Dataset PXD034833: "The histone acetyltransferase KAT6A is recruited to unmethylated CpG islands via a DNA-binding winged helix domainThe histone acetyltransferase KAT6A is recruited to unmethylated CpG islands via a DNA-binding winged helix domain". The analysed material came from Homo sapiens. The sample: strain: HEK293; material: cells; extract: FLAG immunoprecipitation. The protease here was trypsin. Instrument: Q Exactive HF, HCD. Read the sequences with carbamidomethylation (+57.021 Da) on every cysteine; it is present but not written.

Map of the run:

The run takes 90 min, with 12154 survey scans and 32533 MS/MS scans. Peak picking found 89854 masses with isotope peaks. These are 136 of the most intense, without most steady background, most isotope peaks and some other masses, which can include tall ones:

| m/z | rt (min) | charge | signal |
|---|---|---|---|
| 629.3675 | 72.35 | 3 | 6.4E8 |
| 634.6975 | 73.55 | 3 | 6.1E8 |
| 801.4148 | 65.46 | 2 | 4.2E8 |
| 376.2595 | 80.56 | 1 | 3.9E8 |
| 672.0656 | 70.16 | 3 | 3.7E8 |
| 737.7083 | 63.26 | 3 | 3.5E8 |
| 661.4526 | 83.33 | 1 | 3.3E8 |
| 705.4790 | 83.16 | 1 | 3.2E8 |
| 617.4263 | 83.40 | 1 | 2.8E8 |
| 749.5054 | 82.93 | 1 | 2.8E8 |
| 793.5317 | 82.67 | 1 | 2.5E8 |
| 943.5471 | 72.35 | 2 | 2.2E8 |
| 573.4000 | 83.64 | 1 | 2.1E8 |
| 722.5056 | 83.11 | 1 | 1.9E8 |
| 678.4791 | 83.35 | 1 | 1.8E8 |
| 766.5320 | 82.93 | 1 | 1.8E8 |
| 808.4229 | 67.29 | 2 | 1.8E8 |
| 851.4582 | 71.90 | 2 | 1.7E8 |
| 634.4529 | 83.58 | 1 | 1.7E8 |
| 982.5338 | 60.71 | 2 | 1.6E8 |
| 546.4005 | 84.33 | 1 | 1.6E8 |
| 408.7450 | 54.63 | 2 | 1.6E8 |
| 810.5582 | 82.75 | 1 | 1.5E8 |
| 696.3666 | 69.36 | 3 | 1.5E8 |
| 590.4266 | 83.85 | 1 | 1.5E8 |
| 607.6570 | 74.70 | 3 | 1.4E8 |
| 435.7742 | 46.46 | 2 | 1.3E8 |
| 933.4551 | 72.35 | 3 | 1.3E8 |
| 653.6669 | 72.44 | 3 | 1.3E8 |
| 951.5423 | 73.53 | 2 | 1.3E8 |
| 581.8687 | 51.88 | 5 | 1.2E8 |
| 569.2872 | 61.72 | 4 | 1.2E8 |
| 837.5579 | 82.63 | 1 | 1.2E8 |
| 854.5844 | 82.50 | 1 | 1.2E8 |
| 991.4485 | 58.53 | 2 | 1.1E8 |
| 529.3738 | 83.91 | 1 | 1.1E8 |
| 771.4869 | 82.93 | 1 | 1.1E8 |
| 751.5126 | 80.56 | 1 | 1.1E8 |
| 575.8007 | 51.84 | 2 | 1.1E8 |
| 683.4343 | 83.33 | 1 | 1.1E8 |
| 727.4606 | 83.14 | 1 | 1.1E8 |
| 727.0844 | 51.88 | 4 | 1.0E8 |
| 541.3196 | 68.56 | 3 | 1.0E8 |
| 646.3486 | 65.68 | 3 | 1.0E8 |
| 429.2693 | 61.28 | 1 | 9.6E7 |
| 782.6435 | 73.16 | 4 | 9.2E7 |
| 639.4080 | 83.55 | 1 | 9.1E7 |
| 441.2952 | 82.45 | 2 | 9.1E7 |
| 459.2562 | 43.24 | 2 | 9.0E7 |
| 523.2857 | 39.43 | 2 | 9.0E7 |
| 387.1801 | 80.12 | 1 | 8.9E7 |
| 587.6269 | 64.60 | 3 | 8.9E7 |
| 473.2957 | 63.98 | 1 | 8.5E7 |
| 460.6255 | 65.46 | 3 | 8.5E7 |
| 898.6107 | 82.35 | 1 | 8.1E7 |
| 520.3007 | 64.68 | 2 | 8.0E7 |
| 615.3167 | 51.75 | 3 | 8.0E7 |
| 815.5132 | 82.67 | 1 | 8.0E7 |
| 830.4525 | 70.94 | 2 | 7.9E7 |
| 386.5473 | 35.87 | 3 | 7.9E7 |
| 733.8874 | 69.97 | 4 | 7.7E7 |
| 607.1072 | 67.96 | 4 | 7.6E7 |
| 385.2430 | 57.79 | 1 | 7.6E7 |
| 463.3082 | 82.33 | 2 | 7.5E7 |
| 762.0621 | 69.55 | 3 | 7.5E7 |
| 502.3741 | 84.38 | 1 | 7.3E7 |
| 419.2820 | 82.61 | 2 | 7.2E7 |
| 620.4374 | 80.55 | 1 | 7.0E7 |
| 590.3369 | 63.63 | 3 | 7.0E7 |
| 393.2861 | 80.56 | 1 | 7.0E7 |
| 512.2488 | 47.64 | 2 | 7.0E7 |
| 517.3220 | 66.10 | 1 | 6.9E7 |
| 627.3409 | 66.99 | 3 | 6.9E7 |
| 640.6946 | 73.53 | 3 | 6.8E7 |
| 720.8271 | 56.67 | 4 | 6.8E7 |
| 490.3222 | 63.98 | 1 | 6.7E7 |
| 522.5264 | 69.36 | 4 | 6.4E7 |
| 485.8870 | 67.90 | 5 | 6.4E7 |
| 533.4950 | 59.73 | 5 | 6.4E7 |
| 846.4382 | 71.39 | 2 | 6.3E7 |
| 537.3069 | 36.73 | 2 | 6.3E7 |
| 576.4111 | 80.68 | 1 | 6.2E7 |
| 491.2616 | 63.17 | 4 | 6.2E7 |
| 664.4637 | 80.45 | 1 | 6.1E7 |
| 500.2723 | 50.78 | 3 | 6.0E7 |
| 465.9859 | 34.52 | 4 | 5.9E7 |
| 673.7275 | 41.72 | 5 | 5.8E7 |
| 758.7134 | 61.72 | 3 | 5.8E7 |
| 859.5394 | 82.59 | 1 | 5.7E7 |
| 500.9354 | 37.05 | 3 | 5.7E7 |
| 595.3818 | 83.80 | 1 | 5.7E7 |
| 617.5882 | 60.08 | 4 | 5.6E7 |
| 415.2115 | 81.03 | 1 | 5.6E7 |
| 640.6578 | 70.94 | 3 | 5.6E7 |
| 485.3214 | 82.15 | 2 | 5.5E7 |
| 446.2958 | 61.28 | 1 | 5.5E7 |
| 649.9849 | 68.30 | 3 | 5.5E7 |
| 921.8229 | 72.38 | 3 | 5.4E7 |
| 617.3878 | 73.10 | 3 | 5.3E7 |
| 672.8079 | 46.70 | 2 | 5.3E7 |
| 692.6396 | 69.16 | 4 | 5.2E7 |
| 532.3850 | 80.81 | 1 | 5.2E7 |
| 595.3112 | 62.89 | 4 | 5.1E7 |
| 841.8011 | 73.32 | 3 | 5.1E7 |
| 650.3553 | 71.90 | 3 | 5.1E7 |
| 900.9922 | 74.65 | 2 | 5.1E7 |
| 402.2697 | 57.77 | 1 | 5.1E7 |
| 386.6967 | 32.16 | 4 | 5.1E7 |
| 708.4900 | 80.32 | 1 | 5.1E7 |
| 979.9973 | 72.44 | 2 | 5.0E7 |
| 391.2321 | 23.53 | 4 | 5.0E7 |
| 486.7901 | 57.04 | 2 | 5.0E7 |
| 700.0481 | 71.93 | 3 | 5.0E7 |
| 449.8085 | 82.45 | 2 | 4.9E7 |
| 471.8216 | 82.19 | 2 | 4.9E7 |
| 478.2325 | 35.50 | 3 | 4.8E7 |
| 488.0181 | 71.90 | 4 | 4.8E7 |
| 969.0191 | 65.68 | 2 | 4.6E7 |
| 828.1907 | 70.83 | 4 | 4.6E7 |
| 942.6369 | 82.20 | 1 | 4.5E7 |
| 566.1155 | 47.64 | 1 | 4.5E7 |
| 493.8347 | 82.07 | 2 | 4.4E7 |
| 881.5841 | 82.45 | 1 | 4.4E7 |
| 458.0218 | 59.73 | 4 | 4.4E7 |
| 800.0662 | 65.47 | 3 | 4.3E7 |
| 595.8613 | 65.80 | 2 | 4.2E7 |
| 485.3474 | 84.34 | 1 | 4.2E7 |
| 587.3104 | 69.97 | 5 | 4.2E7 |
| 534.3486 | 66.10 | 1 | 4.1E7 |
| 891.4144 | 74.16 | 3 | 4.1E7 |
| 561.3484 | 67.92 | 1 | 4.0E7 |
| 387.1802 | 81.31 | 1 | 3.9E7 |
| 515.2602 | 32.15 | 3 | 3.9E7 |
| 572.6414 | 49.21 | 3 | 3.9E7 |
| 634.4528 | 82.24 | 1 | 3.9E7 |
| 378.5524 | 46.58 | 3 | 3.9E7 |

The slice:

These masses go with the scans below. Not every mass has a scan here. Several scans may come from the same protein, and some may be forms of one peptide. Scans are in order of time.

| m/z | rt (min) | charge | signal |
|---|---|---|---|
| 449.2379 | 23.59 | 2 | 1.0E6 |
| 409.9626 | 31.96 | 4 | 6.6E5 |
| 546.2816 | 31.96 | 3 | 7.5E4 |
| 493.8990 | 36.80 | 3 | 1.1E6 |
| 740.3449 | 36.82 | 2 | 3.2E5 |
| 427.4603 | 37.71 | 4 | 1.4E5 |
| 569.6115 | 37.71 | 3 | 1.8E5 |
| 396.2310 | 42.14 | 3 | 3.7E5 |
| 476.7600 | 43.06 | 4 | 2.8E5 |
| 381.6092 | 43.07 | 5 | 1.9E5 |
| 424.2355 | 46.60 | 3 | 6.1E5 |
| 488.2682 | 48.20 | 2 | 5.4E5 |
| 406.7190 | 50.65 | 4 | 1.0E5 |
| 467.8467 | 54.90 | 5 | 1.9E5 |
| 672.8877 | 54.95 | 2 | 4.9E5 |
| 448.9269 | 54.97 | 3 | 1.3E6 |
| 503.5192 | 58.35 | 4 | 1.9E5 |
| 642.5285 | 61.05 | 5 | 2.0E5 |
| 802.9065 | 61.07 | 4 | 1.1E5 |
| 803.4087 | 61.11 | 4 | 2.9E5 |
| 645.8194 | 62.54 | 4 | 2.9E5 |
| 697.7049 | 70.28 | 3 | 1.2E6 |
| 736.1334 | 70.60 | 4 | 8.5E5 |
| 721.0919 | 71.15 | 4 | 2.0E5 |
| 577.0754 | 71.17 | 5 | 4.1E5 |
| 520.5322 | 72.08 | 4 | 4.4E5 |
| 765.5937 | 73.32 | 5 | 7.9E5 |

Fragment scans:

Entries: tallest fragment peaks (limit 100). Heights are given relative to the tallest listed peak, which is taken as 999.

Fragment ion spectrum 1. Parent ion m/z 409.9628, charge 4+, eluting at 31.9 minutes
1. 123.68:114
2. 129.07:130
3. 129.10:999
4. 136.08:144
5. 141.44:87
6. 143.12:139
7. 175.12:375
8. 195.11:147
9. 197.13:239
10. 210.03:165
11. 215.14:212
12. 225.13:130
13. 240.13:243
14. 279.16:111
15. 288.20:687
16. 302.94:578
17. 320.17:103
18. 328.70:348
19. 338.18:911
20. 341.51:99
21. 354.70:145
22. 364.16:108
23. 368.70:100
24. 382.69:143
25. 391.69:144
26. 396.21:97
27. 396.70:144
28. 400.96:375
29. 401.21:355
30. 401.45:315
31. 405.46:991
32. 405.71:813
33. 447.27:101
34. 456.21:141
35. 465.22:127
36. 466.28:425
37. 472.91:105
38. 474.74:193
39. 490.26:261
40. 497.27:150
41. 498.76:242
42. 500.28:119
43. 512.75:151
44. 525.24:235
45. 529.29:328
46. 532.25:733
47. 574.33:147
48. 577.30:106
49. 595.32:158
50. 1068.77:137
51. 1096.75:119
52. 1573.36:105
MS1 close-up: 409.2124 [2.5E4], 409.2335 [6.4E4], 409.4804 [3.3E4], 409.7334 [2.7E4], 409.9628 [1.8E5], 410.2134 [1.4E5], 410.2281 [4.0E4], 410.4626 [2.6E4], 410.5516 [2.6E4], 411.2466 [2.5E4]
Proposed sequence: EQREKEEIEKYR, probable
Source protein: Pre-mRNA-processing factor 6 (PRPF6, O94906)
Ion assignments:
- 405.46: p-18^4+
- 338.18: y2
- 405.71: p-17^4+
- 466.28: y3
- 175.12: y1
- 525.24: b4-18
- 474.74: y7-18^2+
- 595.32: y4
- 512.75: b8-18^2+
- 354.70: y5^2+
- 136.08: immonium Y
- 391.69: b6-18^2+
- 456.21: b7-18^2+
- 225.13: y3-17^2+
- 465.22: b7^2+
- 577.30: y4-18
- 320.17: y2-18

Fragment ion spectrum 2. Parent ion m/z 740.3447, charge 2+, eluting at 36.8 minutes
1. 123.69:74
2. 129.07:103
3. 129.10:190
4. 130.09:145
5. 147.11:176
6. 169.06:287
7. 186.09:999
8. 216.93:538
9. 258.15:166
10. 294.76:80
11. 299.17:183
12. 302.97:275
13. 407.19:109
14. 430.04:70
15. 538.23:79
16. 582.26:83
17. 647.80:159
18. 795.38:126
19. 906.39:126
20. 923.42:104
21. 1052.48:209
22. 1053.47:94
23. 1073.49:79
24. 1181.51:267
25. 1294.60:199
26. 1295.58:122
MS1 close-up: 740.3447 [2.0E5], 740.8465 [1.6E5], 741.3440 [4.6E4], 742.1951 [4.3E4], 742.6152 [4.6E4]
Proposed sequence: GQIEEQKEMMEK, confident
Source protein: Pre-mRNA-processing factor 6 (PRPF6, O94906)
Ion assignments:
- 186.09: b2
- 169.06: b2-17
- 1181.51: y9
- 1052.48: y8
- 1294.60: y10
- 129.10: y1-18
- 299.17: b3
- 147.11: y1
- 258.15: y2-18
- 647.80: y10^2+
- 130.09: y1-17
- 795.38: y6
- 407.19: y3
- 923.42: y7
- 582.26: y9-18^2+
- 1073.49: b9
- 538.23: y4

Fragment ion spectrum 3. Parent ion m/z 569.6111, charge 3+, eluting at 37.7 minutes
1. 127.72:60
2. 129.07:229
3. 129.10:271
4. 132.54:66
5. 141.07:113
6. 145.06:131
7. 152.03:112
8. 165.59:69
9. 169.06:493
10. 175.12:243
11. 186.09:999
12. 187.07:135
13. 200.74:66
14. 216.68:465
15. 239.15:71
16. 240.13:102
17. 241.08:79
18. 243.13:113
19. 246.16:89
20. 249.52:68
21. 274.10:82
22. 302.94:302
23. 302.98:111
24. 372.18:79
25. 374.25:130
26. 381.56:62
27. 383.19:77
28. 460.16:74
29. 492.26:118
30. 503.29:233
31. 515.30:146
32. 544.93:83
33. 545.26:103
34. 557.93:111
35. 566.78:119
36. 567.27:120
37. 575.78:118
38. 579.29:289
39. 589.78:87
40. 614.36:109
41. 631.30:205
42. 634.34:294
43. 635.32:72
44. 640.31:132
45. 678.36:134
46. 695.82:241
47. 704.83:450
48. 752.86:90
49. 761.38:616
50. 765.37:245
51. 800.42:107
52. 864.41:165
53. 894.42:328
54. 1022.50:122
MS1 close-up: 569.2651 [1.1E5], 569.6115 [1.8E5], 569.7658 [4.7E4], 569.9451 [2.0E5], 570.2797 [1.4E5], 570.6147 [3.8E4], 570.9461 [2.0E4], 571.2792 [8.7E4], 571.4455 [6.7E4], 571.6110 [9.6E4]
Relative to scan 2, this peptide measures about 227.14 Da heavier. The peaks in common include that scan's b2. Shifted by that mass, divided by the ion's charge: that scan's y1 to 374.25 (y3 here), y3 to 634.34 (y5 here), y4 to 765.37 (y6 here), y6 to 1022.50 (y8 here), y10^2+ to 761.38 (y12^2+ here).
Proposed sequence: GQIEEQKEMMEKAR, confident
Source protein: Pre-mRNA-processing factor 6 (PRPF6, O94906)
Ion assignments:
- 186.09: b2
- 761.38: y12^2+
- 169.06: b2-17
- 704.83: y11^2+
- 894.42: y7
- 634.34: y5
- 765.37: y6
- 175.12: y1
- 695.82: y11-18^2+
- 503.29: y4
- 631.30: y10-18^2+
- 640.31: y10^2+
- 374.25: y3
- 1022.50: y8
- 567.27: y9-17^2+
- 566.78: y9-18^2+
- 575.78: y9^2+
- 243.13: int. IE
- 752.86: y12-17^2+
- 246.16: y2
- 372.18: int. IEE
- 383.19: y6^2+

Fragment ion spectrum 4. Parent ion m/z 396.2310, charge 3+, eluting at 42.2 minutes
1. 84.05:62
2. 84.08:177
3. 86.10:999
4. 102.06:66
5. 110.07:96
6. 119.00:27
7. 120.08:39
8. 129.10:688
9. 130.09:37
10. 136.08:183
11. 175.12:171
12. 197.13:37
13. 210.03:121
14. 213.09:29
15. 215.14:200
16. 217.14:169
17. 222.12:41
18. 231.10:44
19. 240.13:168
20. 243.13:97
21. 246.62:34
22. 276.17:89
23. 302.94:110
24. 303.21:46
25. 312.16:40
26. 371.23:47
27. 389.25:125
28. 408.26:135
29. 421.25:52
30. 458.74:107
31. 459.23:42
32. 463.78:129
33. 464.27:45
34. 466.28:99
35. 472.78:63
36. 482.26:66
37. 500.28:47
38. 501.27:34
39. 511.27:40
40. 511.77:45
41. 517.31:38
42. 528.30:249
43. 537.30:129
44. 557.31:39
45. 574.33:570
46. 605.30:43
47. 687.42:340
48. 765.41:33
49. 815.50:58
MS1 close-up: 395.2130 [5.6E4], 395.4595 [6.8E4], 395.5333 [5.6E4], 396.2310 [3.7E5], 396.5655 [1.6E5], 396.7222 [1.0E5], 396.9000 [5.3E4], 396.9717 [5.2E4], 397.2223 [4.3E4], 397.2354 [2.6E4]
Proposed sequence: LEEKIGQLTR, confident
Source protein: Pre-mRNA-processing factor 6 (PRPF6, O94906)
Ion assignments:
- 86.10: immonium L/I
- 574.33: y5
- 687.42: y6
- 528.30: y9-18^2+
- 215.14: a2
- 84.08: immonium K-17
- 175.12: y1
- 408.26: y7^2+
- 537.30: y9^2+
- 463.78: y8-18^2+
- 389.25: y3
- 243.13: b2
- 276.17: y2
- 102.06: immonium E
- 482.26: b4-18
- 472.78: y8^2+
- 84.05: immonium E-18
- 371.23: int. EKI
- 464.27: y8-17^2+
- 557.31: y5-17
- 517.31: y4

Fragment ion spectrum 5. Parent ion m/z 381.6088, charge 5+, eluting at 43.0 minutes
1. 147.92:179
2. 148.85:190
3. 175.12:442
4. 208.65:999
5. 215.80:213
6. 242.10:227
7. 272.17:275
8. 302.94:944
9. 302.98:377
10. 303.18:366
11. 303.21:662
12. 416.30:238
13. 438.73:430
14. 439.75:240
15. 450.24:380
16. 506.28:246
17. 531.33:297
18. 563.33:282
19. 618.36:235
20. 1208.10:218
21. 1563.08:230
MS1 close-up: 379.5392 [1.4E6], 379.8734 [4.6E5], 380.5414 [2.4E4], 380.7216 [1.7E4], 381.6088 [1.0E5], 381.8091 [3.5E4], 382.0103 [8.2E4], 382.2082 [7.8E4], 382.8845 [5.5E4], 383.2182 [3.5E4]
Proposed sequence: MERPKIQQQFSDLKR, probable
Source protein: Pre-mRNA-processing factor 6 (PRPF6, O94906)
Ion assignments:
- 208.65: y3^2+
- 303.21: y2
- 175.12: y1
- 438.73: y7-17^2+
- 531.33: y4
- 506.28: b8^2+
- 416.30: y3
- 618.36: y5

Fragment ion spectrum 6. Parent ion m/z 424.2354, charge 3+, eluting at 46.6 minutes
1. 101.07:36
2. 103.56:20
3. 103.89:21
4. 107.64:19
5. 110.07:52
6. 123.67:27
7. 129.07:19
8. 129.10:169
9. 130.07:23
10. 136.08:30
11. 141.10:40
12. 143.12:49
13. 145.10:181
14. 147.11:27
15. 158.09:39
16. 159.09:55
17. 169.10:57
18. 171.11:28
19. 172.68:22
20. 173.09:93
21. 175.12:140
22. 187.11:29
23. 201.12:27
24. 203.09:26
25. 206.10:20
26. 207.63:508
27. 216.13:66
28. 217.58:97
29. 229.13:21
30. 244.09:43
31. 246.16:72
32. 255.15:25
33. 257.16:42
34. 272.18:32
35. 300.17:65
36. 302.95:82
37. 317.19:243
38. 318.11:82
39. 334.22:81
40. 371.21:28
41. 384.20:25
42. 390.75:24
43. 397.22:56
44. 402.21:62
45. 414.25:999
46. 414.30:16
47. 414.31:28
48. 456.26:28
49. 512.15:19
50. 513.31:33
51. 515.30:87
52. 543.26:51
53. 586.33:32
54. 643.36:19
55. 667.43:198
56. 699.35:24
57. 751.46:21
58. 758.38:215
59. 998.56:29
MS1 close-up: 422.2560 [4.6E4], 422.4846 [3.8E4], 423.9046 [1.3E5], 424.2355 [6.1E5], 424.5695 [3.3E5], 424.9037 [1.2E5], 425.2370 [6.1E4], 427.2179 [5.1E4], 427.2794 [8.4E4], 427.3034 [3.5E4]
Proposed sequence: SKWLAGDVPAAR, confident
Source protein: Pre-mRNA-processing factor 6 (PRPF6, O94906)
Ion assignments:
- 414.25: y4
- 207.63: y4^2+
- 317.19: y3
- 758.38: b7
- 175.12: y1
- 515.30: b4
- 246.16: y2
- 216.13: b2
- 300.17: y3-17
- 402.21: b3
- 169.10: int. PA
- 397.22: y4-17
- 159.09: immonium W
- 244.09: int. AGD
- 257.16: y5^2+
- 141.10: int. PA-28
- 158.09: y1-17
- 101.07: int. AG-28
- 513.31: y5
- 586.33: b5
- 371.21: int. WLA
- 384.20: b3-18
- 229.13: y2-17
- 129.07: int. AG
- 643.36: b6

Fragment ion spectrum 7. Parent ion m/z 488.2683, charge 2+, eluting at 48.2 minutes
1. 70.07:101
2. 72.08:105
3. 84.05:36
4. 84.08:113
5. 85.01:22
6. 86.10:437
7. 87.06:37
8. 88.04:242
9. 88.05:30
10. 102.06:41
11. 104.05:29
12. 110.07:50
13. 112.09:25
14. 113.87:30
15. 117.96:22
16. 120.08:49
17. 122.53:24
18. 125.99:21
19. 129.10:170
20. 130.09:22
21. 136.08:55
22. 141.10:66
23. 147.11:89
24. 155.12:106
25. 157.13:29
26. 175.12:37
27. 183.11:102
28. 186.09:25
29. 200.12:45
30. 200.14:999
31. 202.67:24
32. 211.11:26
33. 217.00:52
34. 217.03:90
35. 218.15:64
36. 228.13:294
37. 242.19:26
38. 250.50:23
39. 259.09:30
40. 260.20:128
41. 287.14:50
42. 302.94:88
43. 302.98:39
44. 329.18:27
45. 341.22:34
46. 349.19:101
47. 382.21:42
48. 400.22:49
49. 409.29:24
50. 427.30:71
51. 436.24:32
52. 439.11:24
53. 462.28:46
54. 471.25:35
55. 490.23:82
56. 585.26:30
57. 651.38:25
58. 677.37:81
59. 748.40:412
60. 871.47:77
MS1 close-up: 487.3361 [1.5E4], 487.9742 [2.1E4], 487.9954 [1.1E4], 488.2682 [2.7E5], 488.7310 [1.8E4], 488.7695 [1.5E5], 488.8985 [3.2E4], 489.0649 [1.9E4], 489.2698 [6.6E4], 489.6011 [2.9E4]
Proposed sequence: NIANTLMAK, confident
Source protein: Pre-mRNA-processing factor 6 (PRPF6, O94906)
Ion assignments:
- 200.14: a2
- 86.10: immonium L/I
- 748.40: y7
- 228.13: b2
- 129.10: y1-18
- 84.08: immonium K-17
- 349.19: y3
- 147.11: y1
- 677.37: y6
- 218.15: y2
- 287.14: int. ANT
- 400.22: int. IANT
- 462.28: y4
- 87.06: a1
- 104.05: immonium M
- 329.18: int. NTL
- 211.11: b2-17
- 186.09: int. AN
- 130.09: y1-17

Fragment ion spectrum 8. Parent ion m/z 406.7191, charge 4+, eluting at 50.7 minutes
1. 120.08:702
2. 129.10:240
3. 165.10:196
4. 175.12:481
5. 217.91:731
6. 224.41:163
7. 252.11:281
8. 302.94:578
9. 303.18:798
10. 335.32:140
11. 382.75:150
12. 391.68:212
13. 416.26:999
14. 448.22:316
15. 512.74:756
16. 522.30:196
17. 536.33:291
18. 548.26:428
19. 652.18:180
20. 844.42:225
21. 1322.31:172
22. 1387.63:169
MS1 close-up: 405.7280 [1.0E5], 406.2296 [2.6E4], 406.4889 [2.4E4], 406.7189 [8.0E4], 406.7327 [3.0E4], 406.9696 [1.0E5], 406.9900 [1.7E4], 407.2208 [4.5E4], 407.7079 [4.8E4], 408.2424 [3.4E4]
Proposed sequence: NHGTRESLEALLQR, confident
Source protein: Pre-mRNA-processing factor 6 (PRPF6, O94906)
Ion assignments:
- 416.26: y3
- 303.18: y2
- 512.74: b9^2+
- 175.12: y1
- 548.26: b10^2+
- 448.22: b8^2+
- 252.11: b2
- 391.68: b7^2+

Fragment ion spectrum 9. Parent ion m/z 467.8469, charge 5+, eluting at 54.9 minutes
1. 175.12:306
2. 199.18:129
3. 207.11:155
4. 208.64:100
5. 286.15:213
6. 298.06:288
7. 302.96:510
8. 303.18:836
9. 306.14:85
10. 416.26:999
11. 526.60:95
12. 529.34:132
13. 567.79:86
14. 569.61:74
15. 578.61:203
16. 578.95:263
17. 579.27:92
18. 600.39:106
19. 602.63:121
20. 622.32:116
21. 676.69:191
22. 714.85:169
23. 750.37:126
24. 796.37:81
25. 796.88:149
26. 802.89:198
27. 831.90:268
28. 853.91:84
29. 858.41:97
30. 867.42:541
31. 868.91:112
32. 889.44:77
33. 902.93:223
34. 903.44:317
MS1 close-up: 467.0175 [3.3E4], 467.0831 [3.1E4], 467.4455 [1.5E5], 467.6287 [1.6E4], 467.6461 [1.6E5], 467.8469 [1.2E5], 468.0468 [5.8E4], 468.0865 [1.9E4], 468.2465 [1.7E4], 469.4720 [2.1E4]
Proposed sequence: AAYFEKNHGTRESLEALLQR via the M+2 peak, probable
Source protein: Pre-mRNA-processing factor 6 (PRPF6, O94906)
Ion assignments:
- 416.26: y3
- 303.18: y2
- 867.42: b15^2+
- 903.44: b16^2+ M+1
- 175.12: y1
- 578.95: b15^3+ M+1
- 902.93: b16^2+
- 286.15: y2-17
- 578.61: b15^3+
- 802.89: b14^2+
- 676.69: y17^3+
- 529.34: y4
- 600.39: y5
- 208.64: y3^2+
- 858.41: b15-18^2+
- 306.14: b3

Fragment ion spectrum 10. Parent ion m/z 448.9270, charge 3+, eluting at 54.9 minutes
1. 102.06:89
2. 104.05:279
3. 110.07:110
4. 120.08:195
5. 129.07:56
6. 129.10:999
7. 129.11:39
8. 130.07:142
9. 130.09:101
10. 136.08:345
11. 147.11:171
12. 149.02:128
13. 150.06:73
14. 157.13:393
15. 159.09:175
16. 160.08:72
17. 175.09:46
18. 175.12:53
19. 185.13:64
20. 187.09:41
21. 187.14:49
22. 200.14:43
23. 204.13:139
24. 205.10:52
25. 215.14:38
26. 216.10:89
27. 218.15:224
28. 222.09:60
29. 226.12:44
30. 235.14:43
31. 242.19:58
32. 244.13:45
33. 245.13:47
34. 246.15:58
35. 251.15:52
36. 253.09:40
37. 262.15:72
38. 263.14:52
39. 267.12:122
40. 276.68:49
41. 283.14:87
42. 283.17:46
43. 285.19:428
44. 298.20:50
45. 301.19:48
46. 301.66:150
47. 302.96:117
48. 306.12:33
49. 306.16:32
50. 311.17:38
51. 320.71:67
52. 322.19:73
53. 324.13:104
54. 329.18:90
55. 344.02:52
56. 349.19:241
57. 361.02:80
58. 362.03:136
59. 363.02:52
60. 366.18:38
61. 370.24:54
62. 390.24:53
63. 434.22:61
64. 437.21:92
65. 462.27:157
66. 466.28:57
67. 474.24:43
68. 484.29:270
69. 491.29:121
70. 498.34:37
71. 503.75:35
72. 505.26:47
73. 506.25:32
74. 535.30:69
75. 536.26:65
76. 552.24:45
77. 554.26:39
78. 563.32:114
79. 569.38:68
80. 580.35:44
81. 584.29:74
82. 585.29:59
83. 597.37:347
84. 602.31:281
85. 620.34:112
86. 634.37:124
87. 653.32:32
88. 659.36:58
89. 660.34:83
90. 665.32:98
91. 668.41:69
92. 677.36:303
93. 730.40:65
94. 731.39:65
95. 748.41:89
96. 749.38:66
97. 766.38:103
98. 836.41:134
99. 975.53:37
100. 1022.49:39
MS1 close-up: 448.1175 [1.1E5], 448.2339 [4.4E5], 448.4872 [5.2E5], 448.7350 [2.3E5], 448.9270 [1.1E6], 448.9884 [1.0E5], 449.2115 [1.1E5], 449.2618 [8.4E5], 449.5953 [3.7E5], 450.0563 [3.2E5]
Against scan 7, the neutral mass is about 369.24 Da heavier. The peaks in common include that scan's y1, y2, y3, y4, y6 and y7. Shifted by that mass: scan 7's b2 to 597.37 (b6 here).
Proposed sequence: AGLKNIANTLMAK, confident
Source protein: Pre-mRNA-processing factor 6 (PRPF6, O94906)
Ion assignments:
- 129.10: y1-18
- 597.37: b6
- 677.36: y6
- 104.05: immonium M
- 484.29: b5
- 349.19: y3
- 218.15: y2
- 147.11: y1
- 462.27: y4
- 563.32: y5
- 130.09: y1-17
- 329.18: int. NTL
- 748.41: y7
- 660.34: y6-17
- 668.41: b7
- 569.38: a6
- 659.36: y6-18
- 466.28: b5-18
- 129.07: b2
- 370.24: b4
- 580.35: b6-17
- 200.14: y2-18
- 311.17: int. NTL-18
- 975.53: y9

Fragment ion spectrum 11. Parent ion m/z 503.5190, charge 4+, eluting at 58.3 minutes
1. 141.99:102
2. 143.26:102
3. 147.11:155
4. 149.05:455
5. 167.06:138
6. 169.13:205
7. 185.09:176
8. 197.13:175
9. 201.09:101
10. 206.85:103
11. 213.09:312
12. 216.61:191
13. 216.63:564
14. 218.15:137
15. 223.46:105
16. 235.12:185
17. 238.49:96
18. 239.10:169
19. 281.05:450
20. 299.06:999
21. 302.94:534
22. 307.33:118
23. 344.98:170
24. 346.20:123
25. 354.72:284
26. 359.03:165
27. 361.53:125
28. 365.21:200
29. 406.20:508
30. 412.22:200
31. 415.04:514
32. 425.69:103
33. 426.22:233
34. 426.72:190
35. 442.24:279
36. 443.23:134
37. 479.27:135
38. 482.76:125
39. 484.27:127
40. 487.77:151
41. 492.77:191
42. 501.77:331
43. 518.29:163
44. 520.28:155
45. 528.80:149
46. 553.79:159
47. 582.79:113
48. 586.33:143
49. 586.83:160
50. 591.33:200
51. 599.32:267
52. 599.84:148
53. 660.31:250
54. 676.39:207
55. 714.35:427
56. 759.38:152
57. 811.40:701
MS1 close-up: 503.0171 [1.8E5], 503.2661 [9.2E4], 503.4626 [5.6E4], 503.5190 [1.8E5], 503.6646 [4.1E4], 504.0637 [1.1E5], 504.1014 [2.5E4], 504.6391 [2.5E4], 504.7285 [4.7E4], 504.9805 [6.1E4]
Proposed sequence: NPRYEKLTPVPDSFFAK via the M+2 peak, confident
Source protein: Pre-mRNA-processing factor 6 (PRPF6, O94906)
Ion assignments:
- 811.40: y7
- 406.20: y7^2+
- 714.35: y6
- 501.77: b8^2+
- 442.24: b7-18^2+
- 599.32: y5
- 660.31: b5
- 365.21: y3
- 492.77: b8-18^2+
- 147.11: y1
- 599.84: b10^2+
- 218.15: y2

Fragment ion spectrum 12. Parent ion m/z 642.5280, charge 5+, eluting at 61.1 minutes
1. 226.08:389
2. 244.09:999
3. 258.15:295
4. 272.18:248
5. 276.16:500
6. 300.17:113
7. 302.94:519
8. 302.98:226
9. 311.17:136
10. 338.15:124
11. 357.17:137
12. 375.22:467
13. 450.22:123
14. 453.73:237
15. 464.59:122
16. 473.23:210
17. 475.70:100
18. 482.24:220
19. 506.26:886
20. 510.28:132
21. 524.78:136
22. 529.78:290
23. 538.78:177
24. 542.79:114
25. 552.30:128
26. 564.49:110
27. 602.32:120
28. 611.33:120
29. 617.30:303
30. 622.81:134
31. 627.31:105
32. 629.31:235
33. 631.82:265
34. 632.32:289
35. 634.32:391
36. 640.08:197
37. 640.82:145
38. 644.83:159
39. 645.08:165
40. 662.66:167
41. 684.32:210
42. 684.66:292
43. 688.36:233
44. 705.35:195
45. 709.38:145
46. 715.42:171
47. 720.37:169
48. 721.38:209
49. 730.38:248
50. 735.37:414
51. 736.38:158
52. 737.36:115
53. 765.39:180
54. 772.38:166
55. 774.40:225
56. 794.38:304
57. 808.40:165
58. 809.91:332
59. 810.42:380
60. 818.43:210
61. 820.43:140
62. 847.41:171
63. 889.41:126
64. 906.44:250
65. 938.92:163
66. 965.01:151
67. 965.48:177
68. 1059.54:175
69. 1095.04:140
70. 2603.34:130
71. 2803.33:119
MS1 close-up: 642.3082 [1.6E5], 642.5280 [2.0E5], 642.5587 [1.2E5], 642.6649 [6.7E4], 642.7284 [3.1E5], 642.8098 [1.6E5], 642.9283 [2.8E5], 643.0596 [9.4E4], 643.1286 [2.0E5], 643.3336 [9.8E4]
Proposed sequence: ENIPTDRHIWITAAKLEEANGNTQMVEK, confident
Source protein: Pre-mRNA-processing factor 6 (PRPF6, O94906)
Ion assignments:
- 244.09: b2
- 506.26: y4
- 276.16: y2
- 375.22: y3
- 735.37: y6
- 634.32: y5
- 226.08: b2-18
- 810.42: b14^2+ M+1
- 809.91: b14^2+
- 617.30: y5-17
- 258.15: y2-18
- 529.78: b9-18^2+
- 632.32: b10^2+ M+1
- 631.82: b10^2+
- 906.44: y8
- 730.38: b19^3+
- 688.36: b11^2+
- 774.40: b13^2+
- 482.24: b8^2+
- 473.23: b8-18^2+
- 765.39: b13-18^2+
- 538.78: b9^2+
- 965.48: y18-17^2+
- 1059.54: b18^2+
- 808.40: b7-18
- 965.01: y18-18^2+
- 357.17: b3
- 622.81: b10-18^2+
- 889.41: y8-17

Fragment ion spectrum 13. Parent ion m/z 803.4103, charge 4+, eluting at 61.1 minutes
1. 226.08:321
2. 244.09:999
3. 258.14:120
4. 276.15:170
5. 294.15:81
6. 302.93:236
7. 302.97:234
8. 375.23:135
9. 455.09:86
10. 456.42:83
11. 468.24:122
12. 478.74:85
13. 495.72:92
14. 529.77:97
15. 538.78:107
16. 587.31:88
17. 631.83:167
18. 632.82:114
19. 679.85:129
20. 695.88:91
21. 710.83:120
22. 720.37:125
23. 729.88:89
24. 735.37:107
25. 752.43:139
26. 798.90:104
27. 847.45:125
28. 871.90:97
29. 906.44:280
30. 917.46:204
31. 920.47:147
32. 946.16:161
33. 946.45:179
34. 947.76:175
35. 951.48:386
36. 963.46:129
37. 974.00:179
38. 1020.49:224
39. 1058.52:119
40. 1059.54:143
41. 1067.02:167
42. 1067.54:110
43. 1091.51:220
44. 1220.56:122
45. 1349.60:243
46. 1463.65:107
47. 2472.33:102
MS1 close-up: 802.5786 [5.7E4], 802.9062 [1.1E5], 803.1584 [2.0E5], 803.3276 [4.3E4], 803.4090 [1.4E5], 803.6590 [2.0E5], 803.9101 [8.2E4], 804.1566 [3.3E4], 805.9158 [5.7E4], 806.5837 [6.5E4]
Proposed sequence: ENIPTDRHIWITAAKLEEANGNTQMVEK via the M+2 peak, confident
Source protein: Pre-mRNA-processing factor 6 (PRPF6, O94906)
Ion assignments:
- 244.09: b2
- 951.48: y25^3+
- 226.08: b2-18
- 906.44: y8
- 1349.60: y12
- 1020.49: y9
- 1091.51: y10
- 917.46: y17^2+
- 974.00: y18^2+
- 946.45: b8-17
- 276.15: y2
- 1067.02: y19^2+
- 631.83: b10^2+
- 1059.54: b18^2+
- 375.23: y3
- 679.85: b11-17^2+
- 963.46: b8
- 720.37: int. PTDRHI
- 1220.56: y11
- 258.14: y2-18
- 1058.52: y19-17^2+
- 735.37: y6
- 538.78: b9^2+
- 529.77: b9-18^2+
- 729.88: b12-18^2+

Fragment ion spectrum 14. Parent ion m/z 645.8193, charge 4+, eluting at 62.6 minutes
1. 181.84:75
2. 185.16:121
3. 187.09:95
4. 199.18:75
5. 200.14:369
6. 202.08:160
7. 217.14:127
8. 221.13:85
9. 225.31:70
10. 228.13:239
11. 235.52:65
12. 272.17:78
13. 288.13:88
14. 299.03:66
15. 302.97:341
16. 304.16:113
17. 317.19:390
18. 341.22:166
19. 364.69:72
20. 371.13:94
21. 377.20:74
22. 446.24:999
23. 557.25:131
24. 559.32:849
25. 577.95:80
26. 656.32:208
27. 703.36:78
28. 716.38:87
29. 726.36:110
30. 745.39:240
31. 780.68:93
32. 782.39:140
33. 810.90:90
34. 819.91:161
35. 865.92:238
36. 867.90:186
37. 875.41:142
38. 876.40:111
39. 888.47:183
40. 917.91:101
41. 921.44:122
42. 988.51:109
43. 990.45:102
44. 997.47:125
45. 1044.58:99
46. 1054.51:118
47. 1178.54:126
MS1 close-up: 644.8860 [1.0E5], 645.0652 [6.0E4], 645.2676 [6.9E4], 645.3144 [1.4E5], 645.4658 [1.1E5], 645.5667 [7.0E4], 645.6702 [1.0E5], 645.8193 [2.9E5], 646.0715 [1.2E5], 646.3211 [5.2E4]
Proposed sequence: NLIMKGTEMCPKSEDVWLEAAR via the M+2 peak, probable
Source protein: Pre-mRNA-processing factor 6 (PRPF6, O94906)
Ion assignments:
- 446.24: y4
- 559.32: y5
- 317.19: y3
- 200.14: a2
- 745.39: y6
- 228.13: b2
- 656.32: int. PKSEDV
- 867.90: b15^2+
- 341.22: b3
- 1178.54: b10
- 364.69: y6-17^2+

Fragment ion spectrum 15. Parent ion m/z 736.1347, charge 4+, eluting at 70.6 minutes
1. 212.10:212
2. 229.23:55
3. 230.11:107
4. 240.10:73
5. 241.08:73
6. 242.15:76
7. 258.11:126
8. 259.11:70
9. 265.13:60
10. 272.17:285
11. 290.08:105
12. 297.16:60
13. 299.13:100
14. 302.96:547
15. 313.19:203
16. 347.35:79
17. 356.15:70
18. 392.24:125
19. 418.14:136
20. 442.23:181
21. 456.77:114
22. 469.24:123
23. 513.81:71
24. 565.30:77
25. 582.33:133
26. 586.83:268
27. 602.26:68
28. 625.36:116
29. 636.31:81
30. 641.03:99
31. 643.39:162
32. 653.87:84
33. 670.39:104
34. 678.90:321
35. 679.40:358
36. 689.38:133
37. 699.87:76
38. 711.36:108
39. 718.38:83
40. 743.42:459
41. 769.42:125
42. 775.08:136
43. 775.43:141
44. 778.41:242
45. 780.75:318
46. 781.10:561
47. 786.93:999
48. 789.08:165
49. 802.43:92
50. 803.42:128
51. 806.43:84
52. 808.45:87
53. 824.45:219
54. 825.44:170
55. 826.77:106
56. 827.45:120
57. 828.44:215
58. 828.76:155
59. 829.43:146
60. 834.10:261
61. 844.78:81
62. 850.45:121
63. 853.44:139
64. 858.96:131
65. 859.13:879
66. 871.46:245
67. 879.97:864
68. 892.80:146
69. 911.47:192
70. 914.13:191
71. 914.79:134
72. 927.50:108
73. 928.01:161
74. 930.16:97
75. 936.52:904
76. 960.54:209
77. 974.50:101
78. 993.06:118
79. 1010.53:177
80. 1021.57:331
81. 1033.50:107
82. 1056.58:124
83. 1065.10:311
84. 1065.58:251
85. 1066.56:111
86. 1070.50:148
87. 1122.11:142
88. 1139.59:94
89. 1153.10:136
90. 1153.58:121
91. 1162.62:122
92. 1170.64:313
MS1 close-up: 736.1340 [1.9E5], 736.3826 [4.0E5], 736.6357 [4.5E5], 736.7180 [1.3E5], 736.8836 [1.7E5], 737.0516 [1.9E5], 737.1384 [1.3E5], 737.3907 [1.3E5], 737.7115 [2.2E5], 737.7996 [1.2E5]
Proposed sequence: ALQECPNSGILWSEAIFLEARPQRR, confident
Source protein: Pre-mRNA-processing factor 6 (PRPF6, O94906)
Ion assignments:
- 786.93: y13^2+
- 936.52: y15^2+
- 879.97: y14^2+
- 781.10: y20^3+ M+1
- 743.42: y12^2+
- 679.40: y11^2+ M+1
- 1021.57: y17^2+
- 678.90: y11^2+
- 780.75: y20^3+
- 1170.64: y20^2+
- 1065.10: y18^2+
- 586.83: y9^2+
- 834.10: y21^3+
- 871.46: y14-17^2+
- 778.41: y13-17^2+
- 212.10: int. PN
- 313.19: b3
- 442.23: b4
- 643.39: y10^2+
- 928.01: y15-17^2+
- 1070.50: b10
- 1122.11: y19^2+
- 418.14: int. QEC
- 582.33: int. PNSGIL
- 258.11: int. QE
- 392.24: y6^2+
- 1056.58: y18-17^2+
- 469.24: int. PNSGI
- 993.06: y16^2+
- 456.77: y7^2+
- 927.50: y15-18^2+
- 230.11: int. QE-28
- 290.08: int. EC
- 670.39: y11-17^2+
- 299.13: int. PNS
- 242.15: int. LQ
- 240.10: int. QE-18
- 259.11: int. NSG
- 356.15: int. PNSG
- 602.26: b5

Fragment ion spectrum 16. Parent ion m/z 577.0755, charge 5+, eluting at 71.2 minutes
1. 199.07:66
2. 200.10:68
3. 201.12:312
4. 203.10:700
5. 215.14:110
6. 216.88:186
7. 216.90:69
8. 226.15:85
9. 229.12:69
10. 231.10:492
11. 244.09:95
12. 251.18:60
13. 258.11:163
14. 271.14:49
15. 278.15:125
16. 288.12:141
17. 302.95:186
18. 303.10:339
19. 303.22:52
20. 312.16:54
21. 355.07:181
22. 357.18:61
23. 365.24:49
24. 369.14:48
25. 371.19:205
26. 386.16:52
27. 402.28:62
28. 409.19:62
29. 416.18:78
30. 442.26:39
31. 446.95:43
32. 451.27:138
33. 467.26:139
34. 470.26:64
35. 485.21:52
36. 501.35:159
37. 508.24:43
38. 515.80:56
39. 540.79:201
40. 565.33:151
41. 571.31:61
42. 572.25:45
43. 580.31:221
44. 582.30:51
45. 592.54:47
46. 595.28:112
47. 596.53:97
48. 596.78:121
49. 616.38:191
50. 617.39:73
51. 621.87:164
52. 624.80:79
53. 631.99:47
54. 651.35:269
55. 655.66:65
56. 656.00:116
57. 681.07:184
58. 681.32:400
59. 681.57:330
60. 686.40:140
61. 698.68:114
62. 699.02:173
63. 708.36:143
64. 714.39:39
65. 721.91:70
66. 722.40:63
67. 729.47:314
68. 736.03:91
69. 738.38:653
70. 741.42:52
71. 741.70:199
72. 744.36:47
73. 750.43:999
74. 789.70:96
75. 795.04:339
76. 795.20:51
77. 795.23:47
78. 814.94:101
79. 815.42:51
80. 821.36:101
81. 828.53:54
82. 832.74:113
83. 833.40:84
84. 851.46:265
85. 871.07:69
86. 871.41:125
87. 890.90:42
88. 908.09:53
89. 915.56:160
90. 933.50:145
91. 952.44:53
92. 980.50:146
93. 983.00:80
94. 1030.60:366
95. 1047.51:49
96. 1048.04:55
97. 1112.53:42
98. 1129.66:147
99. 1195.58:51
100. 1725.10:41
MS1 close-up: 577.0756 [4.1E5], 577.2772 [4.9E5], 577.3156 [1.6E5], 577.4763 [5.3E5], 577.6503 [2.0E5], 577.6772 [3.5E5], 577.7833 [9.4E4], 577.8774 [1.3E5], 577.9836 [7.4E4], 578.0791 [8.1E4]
Proposed sequence: AAQDLCEEALRHYEDFPKLWMMK, confident
Source protein: Pre-mRNA-processing factor 6 (PRPF6, O94906)
Ion assignments:
- 795.04: y18^3+
- 540.79: y8^2+
- 741.70: y17^3+
- 699.02: y16^3+ M+1
- 933.50: y7
- 708.36: y5
- 467.26: y7^2+
- 278.15: y2
- 871.41: y20^3+ M+1
- 656.00: y15^3+ M+1
- 698.68: y16^3+
- 832.74: y19^3+
- 595.28: y4
- 983.00: y15^2+
- 871.07: y20^3+
- 655.66: y15^3+
- 409.19: y3
- 386.16: b4
- 1195.58: y9
- 1047.51: y16^2+
- 271.14: b3
- 369.14: b4-17
- 744.36: y11^2+
- 631.99: y14^3+

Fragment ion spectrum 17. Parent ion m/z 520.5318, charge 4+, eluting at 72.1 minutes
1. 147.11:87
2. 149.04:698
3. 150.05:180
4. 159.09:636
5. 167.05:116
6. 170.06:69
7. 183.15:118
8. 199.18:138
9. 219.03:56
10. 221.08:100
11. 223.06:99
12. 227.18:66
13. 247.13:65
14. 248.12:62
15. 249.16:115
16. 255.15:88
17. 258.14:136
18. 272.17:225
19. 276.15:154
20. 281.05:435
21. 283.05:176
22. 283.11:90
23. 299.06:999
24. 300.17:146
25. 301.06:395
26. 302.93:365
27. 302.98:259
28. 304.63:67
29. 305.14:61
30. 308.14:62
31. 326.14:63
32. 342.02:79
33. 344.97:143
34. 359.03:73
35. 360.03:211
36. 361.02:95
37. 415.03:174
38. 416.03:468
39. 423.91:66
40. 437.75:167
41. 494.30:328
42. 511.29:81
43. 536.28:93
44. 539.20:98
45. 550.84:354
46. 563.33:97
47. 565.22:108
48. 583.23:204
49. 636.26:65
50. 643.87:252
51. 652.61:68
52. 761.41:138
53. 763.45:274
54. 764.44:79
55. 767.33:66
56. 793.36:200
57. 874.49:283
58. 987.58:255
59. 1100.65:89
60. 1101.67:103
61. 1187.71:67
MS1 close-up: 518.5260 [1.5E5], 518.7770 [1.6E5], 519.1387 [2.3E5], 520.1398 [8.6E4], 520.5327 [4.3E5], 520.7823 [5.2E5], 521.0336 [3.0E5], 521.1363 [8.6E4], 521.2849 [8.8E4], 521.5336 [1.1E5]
Proposed sequence: CPHSTPLWLLLSRLEEK, confident
Source protein: Pre-mRNA-processing factor 6 (PRPF6, O94906)
Ion assignments:
- 159.09: immonium W
- 550.84: y9^2+
- 494.30: y8^2+
- 874.49: y7
- 987.58: y8
- 643.87: y10^2+
- 583.23: b5
- 793.36: b7
- 437.75: y7^2+
- 276.15: y2
- 761.41: y6
- 258.14: y2-18
- 565.22: b5-18
- 283.11: b5-18^2+
- 1100.65: y9
- 147.11: y1

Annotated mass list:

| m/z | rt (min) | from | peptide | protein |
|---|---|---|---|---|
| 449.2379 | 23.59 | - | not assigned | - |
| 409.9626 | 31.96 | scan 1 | EQREKEEIEKYR | PRPF6 |
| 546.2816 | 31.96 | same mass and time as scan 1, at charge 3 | EQREKEEIEKYR | PRPF6 |
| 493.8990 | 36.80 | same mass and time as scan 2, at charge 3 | GQIEEQKEMMEK | PRPF6 |
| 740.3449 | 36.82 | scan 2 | GQIEEQKEMMEK | PRPF6 |
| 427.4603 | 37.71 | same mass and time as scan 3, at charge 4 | GQIEEQKEMMEKAR | PRPF6 |
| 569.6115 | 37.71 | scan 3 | GQIEEQKEMMEKAR | PRPF6 |
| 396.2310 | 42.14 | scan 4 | LEEKIGQLTR | PRPF6 |
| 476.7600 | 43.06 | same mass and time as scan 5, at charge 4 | MERPKIQQQFSDLKR | PRPF6 |
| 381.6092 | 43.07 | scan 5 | MERPKIQQQFSDLKR | PRPF6 |
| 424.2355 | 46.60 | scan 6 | SKWLAGDVPAAR | PRPF6 |
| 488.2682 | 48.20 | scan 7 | NIANTLMAK | PRPF6 |
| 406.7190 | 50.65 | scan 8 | NHGTRESLEALLQR | PRPF6 |
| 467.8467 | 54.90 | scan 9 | AAYFEKNHGTRESLEALLQR via the M+2 peak | PRPF6 |
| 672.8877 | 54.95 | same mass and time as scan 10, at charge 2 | AGLKNIANTLMAK | PRPF6 |
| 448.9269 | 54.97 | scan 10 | AGLKNIANTLMAK | PRPF6 |
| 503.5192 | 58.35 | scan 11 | NPRYEKLTPVPDSFFAK via the M+2 peak | PRPF6 |
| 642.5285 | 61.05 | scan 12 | ENIPTDRHIWITAAKLEEANGNTQMVEK | PRPF6 |
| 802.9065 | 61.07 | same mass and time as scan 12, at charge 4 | ENIPTDRHIWITAAKLEEANGNTQMVEK | PRPF6 |
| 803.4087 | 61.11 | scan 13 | ENIPTDRHIWITAAKLEEANGNTQMVEK via the M+2 peak | PRPF6 |
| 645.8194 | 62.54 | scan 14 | NLIMKGTEMCPKSEDVWLEAAR via the M+2 peak | PRPF6 |
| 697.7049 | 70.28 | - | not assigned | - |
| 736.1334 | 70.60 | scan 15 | ALQECPNSGILWSEAIFLEARPQRR | PRPF6 |
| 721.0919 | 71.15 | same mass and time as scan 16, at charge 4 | AAQDLCEEALRHYEDFPKLWMMK | PRPF6 |
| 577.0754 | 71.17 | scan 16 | AAQDLCEEALRHYEDFPKLWMMK | PRPF6 |
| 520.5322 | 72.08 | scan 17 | CPHSTPLWLLLSRLEEK | PRPF6 |
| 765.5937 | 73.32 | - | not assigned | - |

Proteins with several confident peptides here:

- Scans 1, 2, 3, 4, 5, 6, 7, 8, 9, 10, 11, 12, 13, 14, 15, 16 and 17: 16 peptides of Pre-mRNA-processing factor 6 (PRPF6, O94906). These scans cover residues 121-147, 173-189, 330-351, 458-485, 580-599, 617-628, 693-729, 739-761 and 790-827 of its 941 residues.